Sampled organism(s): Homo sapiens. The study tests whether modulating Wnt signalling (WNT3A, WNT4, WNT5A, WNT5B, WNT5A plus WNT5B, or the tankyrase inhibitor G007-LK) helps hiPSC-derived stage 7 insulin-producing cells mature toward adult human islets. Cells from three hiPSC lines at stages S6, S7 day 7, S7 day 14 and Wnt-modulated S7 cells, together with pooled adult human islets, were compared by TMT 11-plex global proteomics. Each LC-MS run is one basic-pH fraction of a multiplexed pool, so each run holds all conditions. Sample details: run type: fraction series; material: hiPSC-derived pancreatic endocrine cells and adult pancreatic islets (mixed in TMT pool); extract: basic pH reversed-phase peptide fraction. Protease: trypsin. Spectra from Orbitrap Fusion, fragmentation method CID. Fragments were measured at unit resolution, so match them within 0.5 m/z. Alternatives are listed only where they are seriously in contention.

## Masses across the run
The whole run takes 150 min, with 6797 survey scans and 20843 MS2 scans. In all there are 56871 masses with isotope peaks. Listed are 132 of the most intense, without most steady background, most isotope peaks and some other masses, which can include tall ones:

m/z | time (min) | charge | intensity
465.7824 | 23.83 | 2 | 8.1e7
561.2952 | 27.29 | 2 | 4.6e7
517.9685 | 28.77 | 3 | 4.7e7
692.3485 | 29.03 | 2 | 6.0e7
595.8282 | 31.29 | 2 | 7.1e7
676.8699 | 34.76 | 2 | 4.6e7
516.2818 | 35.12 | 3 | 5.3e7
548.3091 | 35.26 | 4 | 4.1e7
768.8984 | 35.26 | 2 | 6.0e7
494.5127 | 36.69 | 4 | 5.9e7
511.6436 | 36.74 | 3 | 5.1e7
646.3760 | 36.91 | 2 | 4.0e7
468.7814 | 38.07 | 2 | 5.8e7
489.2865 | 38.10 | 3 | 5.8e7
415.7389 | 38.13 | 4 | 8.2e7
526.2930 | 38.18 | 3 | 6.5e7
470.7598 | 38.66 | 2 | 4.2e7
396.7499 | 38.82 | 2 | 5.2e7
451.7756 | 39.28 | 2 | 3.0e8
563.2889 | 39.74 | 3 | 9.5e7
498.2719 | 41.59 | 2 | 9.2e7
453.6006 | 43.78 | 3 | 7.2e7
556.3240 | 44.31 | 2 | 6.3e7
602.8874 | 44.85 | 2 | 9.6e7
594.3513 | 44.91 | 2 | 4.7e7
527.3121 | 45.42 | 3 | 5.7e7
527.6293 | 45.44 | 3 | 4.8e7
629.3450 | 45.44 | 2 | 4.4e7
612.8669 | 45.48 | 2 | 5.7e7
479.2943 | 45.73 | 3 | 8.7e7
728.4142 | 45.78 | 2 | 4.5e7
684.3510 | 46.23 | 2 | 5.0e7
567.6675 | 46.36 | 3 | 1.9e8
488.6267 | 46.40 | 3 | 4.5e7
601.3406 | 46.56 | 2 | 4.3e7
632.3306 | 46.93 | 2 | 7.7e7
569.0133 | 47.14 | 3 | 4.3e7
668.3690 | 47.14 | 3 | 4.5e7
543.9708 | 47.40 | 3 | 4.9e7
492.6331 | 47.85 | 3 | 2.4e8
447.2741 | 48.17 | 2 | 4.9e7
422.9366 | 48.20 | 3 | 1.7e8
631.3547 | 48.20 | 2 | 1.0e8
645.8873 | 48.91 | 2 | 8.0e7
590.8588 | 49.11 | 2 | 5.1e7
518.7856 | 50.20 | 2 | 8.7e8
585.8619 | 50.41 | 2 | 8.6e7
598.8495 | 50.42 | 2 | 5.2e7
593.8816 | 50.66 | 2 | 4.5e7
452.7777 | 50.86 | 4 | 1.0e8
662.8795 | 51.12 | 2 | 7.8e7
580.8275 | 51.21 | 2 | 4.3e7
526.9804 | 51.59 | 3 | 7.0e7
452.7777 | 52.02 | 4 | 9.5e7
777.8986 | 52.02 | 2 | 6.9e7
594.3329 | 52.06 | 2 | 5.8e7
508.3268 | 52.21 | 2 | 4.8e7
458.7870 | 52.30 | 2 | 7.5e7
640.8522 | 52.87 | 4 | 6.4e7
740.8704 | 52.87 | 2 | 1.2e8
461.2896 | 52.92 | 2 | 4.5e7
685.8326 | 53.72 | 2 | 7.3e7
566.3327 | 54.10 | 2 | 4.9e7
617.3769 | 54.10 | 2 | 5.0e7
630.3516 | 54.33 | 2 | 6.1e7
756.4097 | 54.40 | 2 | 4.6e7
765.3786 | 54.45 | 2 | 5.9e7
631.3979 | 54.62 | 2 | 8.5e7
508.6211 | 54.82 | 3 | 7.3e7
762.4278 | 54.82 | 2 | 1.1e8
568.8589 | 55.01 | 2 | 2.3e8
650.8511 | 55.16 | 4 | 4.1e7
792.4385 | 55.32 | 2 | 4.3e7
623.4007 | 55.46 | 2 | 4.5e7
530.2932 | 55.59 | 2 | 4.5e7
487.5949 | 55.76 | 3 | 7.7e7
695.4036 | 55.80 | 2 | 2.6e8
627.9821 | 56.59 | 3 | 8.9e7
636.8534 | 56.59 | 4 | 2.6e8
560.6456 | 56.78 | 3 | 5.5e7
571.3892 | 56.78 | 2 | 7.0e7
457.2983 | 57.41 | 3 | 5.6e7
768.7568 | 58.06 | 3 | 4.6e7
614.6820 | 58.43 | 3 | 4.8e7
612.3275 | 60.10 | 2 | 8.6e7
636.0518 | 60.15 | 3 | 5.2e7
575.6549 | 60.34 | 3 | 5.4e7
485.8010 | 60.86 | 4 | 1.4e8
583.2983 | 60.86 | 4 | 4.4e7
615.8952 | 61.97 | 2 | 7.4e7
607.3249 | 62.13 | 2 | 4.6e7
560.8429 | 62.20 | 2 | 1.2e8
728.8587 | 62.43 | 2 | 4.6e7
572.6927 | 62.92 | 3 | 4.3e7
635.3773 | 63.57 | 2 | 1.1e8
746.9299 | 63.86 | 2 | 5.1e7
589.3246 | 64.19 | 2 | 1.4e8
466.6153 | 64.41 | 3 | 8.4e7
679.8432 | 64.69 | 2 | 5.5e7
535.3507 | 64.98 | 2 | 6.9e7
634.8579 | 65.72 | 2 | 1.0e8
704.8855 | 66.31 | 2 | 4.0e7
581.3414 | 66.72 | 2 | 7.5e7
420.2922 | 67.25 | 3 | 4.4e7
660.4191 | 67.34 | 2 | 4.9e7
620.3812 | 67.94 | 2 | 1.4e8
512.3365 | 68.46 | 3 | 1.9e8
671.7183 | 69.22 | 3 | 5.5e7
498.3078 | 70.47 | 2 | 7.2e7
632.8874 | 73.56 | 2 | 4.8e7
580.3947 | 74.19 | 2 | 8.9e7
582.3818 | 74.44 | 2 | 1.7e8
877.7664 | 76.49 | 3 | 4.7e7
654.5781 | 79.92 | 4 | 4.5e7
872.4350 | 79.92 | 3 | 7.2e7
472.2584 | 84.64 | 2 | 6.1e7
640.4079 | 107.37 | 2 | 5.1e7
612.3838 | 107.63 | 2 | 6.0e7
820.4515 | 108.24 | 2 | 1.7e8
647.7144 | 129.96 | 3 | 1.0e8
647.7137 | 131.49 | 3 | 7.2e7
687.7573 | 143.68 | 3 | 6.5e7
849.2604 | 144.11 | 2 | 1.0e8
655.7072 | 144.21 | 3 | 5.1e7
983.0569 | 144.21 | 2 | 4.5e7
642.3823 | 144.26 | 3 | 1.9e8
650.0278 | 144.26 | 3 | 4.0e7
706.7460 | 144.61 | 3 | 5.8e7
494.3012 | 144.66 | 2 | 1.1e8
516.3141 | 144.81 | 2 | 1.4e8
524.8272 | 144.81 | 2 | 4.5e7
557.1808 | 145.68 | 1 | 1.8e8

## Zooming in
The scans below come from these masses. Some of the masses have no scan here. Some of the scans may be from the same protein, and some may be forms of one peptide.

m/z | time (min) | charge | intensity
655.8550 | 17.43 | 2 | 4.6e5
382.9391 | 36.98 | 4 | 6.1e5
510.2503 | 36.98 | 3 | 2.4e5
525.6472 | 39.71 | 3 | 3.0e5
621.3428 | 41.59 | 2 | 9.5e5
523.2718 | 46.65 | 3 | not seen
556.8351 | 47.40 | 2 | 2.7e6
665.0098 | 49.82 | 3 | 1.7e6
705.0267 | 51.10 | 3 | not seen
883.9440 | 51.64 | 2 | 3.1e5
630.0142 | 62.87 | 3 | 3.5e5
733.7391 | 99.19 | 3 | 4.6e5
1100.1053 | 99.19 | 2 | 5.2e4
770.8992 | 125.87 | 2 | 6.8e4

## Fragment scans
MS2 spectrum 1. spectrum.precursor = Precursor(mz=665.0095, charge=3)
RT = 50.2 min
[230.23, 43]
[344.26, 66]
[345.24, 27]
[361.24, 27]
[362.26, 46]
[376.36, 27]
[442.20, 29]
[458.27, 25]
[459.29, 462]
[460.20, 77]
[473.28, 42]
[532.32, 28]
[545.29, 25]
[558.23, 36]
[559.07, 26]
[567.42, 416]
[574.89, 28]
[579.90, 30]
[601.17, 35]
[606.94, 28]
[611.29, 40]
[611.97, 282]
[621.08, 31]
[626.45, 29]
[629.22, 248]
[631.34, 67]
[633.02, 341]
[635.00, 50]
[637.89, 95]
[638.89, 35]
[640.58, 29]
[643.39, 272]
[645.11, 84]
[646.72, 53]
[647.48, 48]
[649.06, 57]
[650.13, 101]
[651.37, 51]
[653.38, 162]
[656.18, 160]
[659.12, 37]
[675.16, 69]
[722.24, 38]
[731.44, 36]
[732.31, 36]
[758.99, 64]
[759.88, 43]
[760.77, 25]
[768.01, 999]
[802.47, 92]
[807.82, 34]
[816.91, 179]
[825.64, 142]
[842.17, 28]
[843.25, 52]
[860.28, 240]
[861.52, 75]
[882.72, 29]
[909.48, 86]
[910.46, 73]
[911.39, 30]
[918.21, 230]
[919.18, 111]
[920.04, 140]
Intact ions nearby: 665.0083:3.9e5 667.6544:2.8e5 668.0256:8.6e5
Likeliest peptide: [+229.1629]-NN[+0.9840]SDK[+229.1629]DQSLGNWR
Confidence: 90%
Other possibilities: [+229.1629]-N[+0.9840]NSDK[+229.1629]DQSLGNWR, probability 10%
The fragments leave the site open.
From: Lamin-B2 (LMNB2, Q03252)
Fragments explained for the leading candidate:
* 459.29 = b_2
* 460.20 = b_2 13C
* 567.42 = b_6^2
* 631.34 = b_7^2
* 645.11 = y_5
* 731.44 = b_9^2
* 732.31 = y_6
* 768.01 = y_11^2
* 816.91 = b_11^2
* 825.64 = y_12^2
* 860.28 = y_7

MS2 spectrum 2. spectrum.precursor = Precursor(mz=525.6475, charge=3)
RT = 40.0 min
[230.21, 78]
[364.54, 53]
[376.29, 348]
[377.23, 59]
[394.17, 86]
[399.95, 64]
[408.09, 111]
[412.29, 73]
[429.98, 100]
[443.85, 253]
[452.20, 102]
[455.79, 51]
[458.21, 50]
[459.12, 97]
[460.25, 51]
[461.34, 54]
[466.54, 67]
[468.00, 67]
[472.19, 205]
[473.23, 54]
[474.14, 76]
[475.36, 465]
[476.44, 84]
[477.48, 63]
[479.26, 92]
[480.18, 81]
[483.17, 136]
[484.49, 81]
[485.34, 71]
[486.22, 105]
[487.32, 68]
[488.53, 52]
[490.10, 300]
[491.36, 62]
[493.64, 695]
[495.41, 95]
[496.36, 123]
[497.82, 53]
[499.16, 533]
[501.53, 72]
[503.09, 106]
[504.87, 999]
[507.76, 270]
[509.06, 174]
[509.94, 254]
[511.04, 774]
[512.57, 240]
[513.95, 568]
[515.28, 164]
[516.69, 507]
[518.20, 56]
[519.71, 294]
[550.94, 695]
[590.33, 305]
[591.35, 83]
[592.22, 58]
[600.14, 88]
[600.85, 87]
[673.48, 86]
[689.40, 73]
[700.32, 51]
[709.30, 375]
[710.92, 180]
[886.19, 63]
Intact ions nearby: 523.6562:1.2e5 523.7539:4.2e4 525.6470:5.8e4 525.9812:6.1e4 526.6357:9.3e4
Likeliest peptide: [+229.1629]-SREAAAAVDVK[+229.1629]
Confidence: 99%
From: Disco-interacting protein 2 homolog B (DIP2B, Q9P265)
Peaks accounted for:
* 376.29 = y_1
* 377.23 = y_1 13C
* 443.85 = b_7^2
* 452.20 = y_7^2
* 475.36 = y_2
* 476.44 = y_2 13C
* 484.49 = b_8-H2O^2
* 493.64 = b_8^2
* 519.71 = precursor-H2O^3
* 550.94 = b_9^2
* 590.33 = y_3
* 591.35 = y_3 13C
* 673.48 = b_4
* 689.40 = y_4

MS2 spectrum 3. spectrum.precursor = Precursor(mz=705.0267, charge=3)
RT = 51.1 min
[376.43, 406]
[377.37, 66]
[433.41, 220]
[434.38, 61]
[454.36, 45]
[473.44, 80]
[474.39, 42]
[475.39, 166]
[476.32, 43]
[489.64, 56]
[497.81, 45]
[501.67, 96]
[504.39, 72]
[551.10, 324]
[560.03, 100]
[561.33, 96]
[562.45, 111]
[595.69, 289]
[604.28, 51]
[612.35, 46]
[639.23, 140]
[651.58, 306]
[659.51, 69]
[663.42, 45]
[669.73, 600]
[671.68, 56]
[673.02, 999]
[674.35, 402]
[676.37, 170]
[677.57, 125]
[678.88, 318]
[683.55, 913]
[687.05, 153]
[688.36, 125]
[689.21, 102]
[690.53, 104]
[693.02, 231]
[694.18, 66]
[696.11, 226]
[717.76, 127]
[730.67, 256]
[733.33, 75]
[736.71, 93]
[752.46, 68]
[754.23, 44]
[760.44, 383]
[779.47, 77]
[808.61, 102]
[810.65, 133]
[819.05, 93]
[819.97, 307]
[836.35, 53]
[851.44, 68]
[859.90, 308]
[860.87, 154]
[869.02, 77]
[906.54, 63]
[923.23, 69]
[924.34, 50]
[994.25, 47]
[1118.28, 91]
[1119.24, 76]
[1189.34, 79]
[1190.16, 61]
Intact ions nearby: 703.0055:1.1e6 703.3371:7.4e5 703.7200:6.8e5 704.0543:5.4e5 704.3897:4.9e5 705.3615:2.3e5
Likeliest peptide: [+229.1629]-GISSDNESVASC[+57.0215]NSVK[+229.1629] as its M+1 isotope
Confidence: 85%
Other possibilities: another sequence or form, probability 15%
From: Neuron navigator 2 (NAV2, Q8IVL1)
Peaks accounted for:
* 376.43 = y_1
* 377.37 = y_1 13C
* 475.39 = y_2
* 476.32 = y_2 13C
* 497.81 = y_7^2
* 551.10 = b_9-H2O^2
* 560.03 = b_9^2
* 562.45 = y_3
* 595.69 = b_10^2
* 639.23 = b_11^2
* 659.51 = y_4-NH3
* 676.37 = y_4
* 810.65 = b_14-H2O^2
* 836.35 = y_5
* 859.90 = b_15-H2O^2
* 869.02 = b_15^2
* 906.54 = y_6-NH3

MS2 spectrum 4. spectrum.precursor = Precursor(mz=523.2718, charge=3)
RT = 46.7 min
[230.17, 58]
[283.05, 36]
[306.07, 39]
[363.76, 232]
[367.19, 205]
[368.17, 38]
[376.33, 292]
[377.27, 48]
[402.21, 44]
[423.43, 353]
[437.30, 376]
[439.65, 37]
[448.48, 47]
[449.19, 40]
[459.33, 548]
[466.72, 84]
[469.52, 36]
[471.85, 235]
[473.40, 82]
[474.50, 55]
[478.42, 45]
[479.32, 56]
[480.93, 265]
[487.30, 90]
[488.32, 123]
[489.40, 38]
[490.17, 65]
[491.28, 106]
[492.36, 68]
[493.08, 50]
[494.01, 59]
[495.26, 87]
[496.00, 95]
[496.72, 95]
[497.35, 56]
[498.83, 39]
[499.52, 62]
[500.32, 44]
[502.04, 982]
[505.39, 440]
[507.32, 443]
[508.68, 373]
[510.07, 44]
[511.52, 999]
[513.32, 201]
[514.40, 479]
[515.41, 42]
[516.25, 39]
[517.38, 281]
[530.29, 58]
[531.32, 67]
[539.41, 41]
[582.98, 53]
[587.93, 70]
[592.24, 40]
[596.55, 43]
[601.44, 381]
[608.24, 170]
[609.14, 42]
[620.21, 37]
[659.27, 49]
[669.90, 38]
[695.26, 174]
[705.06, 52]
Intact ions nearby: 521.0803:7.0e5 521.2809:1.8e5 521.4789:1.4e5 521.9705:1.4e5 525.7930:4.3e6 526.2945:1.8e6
Likeliest peptide: [+229.1629]-HPM[+15.9949]DFSTMK[+229.1629]
Confidence: 99%
From: Bromodomain-containing protein 7 (BRD7, Q9NPI1)
Peaks accounted for:
* 363.76 = b_4^2
* 367.19 = b_1
* 368.17 = b_1 13C
* 376.33 = y_1
* 377.27 = y_1 13C
* 437.30 = b_5^2
* 471.85 = b_6-H2O^2
* 480.93 = b_6^2
* 507.32 = y_2
* 517.38 = precursor-H2O^3
* 601.44 = y_8^2
* 608.24 = y_3
* 609.14 = y_3 13C
* 695.26 = y_4

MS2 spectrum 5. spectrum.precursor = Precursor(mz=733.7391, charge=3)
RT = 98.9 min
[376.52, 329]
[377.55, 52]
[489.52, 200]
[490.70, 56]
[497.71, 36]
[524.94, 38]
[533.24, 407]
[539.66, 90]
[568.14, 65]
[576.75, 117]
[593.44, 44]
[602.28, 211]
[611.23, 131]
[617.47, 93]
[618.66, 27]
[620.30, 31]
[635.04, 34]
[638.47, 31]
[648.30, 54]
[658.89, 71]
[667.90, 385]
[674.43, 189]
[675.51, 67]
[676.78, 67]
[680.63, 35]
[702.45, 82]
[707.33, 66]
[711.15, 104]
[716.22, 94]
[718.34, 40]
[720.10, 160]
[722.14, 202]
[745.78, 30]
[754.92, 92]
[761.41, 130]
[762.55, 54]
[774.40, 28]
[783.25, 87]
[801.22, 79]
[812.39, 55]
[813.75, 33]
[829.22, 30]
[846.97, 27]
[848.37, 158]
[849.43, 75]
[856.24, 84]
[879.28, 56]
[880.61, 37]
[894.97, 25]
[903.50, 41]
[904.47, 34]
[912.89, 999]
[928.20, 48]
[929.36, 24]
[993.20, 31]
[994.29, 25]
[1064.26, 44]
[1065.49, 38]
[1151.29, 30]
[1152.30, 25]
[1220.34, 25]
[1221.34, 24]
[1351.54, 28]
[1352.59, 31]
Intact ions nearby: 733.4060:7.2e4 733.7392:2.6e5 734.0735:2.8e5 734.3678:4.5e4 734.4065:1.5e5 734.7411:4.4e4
Likeliest peptide: [+229.1629]-YSLQSANASSLSSGQLK[+229.1629]
Confidence: 99%
From: Activity-dependent neuroprotector homeobox protein (ADNP, Q9H2P0)
Peaks accounted for:
* 376.52 = y_1
* 377.55 = y_1 13C
* 489.52 = y_2
* 490.70 = y_2 13C
* 524.94 = y_8^2
* 533.24 = b_8^2
* 576.75 = b_9^2
* 593.44 = b_3
* 611.23 = b_10-H2O^2 or b_10-NH3^2
* 617.47 = y_3
* 618.66 = y_3 13C
* 674.43 = y_4
* 675.51 = y_4 13C
* 711.15 = b_12-H2O^2
* 720.10 = b_12^2
* 761.41 = y_5
* 762.55 = y_5 13C
* 848.37 = y_6
* 849.43 = y_6 13C
* 856.24 = b_15^2
* 912.89 = b_16^2

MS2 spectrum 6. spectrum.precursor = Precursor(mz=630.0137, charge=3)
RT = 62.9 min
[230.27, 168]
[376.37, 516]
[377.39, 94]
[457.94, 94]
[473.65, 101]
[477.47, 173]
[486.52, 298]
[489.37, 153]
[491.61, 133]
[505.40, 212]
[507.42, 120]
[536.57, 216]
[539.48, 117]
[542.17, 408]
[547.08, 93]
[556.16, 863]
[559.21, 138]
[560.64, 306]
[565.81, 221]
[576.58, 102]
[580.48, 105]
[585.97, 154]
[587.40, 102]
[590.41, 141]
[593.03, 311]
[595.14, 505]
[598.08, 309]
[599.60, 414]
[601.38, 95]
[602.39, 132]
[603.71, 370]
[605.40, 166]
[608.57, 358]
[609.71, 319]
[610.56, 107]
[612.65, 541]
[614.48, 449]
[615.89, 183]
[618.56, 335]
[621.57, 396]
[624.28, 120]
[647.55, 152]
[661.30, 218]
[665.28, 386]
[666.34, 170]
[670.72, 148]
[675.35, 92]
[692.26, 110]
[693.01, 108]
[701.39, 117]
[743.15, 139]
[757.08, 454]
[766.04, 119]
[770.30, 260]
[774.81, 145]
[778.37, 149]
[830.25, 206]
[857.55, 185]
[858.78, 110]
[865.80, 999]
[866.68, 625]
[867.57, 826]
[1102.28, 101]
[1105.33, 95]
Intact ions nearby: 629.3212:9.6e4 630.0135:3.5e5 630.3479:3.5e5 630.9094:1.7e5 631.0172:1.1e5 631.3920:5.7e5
Likeliest peptide: [+229.1629]-K[+229.1629]FSC[+57.0215]EIC[+57.0215]EK[+229.1629]
Confidence: 99%
From: Zinc finger protein 652 (ZNF652, Q9Y2D9) (or a close relative)
Peaks accounted for:
* 376.37 = y_1
* 377.39 = y_1 13C
* 491.61 = b_4^2
* 505.40 = y_2
* 556.16 = b_5^2
* 587.40 = b_1
* 612.65 = b_6^2
* 624.28 = precursor-H2O^3
* 665.28 = y_3
* 666.34 = y_3 13C
* 692.26 = b_7^2
* 757.08 = b_8^2
* 778.37 = y_4

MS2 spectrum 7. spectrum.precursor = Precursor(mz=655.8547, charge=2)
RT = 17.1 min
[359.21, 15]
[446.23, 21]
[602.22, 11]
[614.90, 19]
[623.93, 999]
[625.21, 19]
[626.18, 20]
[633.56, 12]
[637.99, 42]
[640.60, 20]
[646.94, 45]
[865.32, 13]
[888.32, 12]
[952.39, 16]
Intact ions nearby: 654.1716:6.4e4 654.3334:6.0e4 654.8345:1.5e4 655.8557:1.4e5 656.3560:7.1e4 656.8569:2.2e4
Likeliest peptide: [+229.1629]-ESPSGTM[+15.9949]K[+229.1629]
Confidence: 40%
Other possibilities: [+229.1629]-ESSC[+57.0215]EIK[+229.1629], probability 5%; another sequence or form, probability 55%
Another sequence also explains some of the peaks.
From: Acylamino-acid-releasing enzyme (APEH, P13798), if the peptide is right
Fragments explained for the leading candidate:
* 446.23 = b_2
* 623.93 = y_3
* 646.94 = precursor-H2O^2

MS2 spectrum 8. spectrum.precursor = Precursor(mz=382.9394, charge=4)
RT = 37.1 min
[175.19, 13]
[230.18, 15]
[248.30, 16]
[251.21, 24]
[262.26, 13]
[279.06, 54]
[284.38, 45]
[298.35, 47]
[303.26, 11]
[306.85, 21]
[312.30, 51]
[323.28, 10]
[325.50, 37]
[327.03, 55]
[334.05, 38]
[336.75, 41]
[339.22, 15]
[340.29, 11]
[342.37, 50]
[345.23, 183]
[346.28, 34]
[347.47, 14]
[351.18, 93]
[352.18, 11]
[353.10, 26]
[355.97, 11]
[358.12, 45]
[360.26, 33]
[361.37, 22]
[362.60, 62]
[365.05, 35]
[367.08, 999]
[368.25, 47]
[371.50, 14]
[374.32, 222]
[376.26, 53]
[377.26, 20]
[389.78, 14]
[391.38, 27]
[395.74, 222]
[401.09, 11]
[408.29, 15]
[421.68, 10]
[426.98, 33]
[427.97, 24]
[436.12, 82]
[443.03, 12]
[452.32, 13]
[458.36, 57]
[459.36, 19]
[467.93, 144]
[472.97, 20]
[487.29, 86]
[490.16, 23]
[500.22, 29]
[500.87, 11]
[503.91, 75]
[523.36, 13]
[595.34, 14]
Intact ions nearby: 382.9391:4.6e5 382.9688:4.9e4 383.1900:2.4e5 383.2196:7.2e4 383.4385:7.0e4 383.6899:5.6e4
Likeliest peptide: [+229.1629]-DLHWAM[+15.9949]M[+15.9949]AHR
Confidence: 99%
From: Disco-interacting protein 2 homolog B (DIP2B, Q9P265)
Peaks accounted for:
* 345.23 = b_1
* 395.74 = y_9^3
* 458.36 = b_2
* 459.36 = b_2 13C
* 467.93 = y_7^2

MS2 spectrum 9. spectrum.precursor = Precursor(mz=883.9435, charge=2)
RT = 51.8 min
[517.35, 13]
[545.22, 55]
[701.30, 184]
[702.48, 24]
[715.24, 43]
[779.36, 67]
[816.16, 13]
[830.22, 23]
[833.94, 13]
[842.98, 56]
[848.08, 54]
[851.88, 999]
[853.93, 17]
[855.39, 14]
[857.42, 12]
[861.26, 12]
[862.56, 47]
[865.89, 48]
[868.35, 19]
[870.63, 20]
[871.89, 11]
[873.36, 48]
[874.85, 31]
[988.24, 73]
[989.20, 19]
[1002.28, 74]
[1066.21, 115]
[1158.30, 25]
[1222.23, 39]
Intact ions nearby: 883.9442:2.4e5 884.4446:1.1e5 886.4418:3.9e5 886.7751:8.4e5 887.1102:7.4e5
Likeliest peptide: [+229.1629]-SSLM[+15.9949]DTADGVPVSSR
Confidence: 90%
From: Disco-interacting protein 2 homolog B (DIP2B, Q9P265)
Peaks accounted for:
* 545.22 = y_5
* 701.30 = y_7
* 702.48 = y_7 13C
* 779.36 = b_5
* 874.85 = precursor-H2O^2
* 988.24 = y_10
* 989.20 = y_10 13C
* 1066.21 = b_8
* 1222.23 = b_10

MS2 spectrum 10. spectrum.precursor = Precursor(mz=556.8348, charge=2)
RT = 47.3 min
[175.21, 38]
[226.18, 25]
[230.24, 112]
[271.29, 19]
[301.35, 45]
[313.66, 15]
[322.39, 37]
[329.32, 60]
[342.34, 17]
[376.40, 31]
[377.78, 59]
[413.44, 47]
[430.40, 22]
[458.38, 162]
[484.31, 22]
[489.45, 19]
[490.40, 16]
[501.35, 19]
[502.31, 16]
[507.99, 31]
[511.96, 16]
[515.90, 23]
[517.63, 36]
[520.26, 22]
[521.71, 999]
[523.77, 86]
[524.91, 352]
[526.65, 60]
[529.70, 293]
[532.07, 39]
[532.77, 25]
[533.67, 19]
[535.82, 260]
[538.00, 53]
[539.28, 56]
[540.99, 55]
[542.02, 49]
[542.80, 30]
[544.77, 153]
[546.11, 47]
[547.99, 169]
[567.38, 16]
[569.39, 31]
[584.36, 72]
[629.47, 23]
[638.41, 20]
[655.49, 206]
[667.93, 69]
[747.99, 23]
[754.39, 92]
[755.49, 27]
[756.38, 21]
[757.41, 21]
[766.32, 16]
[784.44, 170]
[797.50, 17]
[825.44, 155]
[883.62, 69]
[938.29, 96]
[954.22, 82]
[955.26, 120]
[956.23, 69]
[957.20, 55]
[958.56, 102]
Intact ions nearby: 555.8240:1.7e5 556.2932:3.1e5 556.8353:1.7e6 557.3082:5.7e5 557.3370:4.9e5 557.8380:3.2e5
Likeliest peptide: [+229.1629]-VEAPQALR
Confidence: 99%
From: Adenosine kinase (ADK, P55263)
Peaks accounted for:
* 175.21 = y_1
* 301.35 = a_1
* 329.32 = b_1
* 430.40 = a_2
* 458.38 = b_2
* 547.99 = precursor-H2O^2
* 584.36 = y_5
* 638.41 = y_6-NH3
* 655.49 = y_6
* 754.39 = b_5
* 755.49 = b_5 13C
* 784.44 = y_7
* 825.44 = b_6

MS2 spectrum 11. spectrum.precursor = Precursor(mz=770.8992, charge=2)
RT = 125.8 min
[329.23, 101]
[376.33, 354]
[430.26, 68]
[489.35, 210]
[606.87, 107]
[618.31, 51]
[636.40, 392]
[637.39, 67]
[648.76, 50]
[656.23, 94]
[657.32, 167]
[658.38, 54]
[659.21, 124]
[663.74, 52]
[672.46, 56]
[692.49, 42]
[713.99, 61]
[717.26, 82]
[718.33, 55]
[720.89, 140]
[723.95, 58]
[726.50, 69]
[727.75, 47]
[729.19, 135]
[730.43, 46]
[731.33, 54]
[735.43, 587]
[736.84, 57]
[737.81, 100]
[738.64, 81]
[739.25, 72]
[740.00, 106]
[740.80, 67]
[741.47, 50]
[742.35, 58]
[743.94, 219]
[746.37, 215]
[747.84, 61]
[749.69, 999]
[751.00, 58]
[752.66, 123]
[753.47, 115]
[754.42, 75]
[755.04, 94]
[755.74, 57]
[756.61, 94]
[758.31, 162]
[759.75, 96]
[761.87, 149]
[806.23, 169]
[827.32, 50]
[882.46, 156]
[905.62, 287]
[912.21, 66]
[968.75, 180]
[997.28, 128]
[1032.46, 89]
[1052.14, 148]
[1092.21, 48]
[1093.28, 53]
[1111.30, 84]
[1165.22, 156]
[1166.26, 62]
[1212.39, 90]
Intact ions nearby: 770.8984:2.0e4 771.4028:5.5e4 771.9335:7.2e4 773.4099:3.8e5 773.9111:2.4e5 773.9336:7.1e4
Likeliest peptide: [+229.1629]-QMMDP[+15.9949]GYPK[+229.1629]
Confidence: 80%
Other possibilities: [+229.1629]-QMM[+15.9949]DPGYPK[+229.1629], probability 10%
The fragments leave the site open.
From: Macrophage metalloelastase (MMP12, P39900)
Fragments explained for the leading candidate:
* 376.33 = y_1
* 489.35 = b_2
* 636.40 = y_3
* 637.39 = y_3 13C
* 717.26 = b_4-H2O
* 735.43 = b_4
* 761.87 = precursor-H2O^2
* 905.62 = b_6

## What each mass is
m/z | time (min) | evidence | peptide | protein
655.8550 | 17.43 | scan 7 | [+229.1629]-ESPSGTM[+15.9949]K[+229.1629] (only a guess) | APEH, if the peptide is right
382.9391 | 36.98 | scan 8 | [+229.1629]-DLHWAM[+15.9949]M[+15.9949]AHR | DIP2B
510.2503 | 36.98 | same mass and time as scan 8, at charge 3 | [+229.1629]-DLHWAM[+15.9949]M[+15.9949]AHR | DIP2B
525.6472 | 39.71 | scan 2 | [+229.1629]-SREAAAAVDVK[+229.1629] | DIP2B
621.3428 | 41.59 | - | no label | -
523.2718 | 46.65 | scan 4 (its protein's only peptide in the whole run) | [+229.1629]-HPM[+15.9949]DFSTMK[+229.1629] | BRD7 (rests on one peptide)
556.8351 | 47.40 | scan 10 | [+229.1629]-VEAPQALR | ADK
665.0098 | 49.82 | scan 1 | [+229.1629]-NN[+0.9840]SDK[+229.1629]DQSLGNWR (site uncertain) | LMNB2
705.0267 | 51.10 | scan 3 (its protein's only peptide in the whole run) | [+229.1629]-GISSDNESVASC[+57.0215]NSVK[+229.1629] as its M+1 isotope | NAV2 (rests on one peptide)
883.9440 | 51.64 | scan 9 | [+229.1629]-SSLM[+15.9949]DTADGVPVSSR | DIP2B
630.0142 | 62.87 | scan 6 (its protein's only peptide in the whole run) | [+229.1629]-K[+229.1629]FSC[+57.0215]EIC[+57.0215]EK[+229.1629] | ZNF652 (or a close relative) (rests on one peptide)
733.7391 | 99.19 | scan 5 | [+229.1629]-YSLQSANASSLSSGQLK[+229.1629] | ADNP
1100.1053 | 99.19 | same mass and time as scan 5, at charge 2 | [+229.1629]-YSLQSANASSLSSGQLK[+229.1629] | ADNP
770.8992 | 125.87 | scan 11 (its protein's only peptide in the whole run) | [+229.1629]-QMMDP[+15.9949]GYPK[+229.1629] (site uncertain) | MMP12 (rests on one peptide)

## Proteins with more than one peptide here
- Scans 2, 8 and 9: 3 peptides of Disco-interacting protein 2 homolog B (DIP2B, Q9P265). These scans cover residues 258-272, 614-623 and 1115-1125 of its 1576 residues.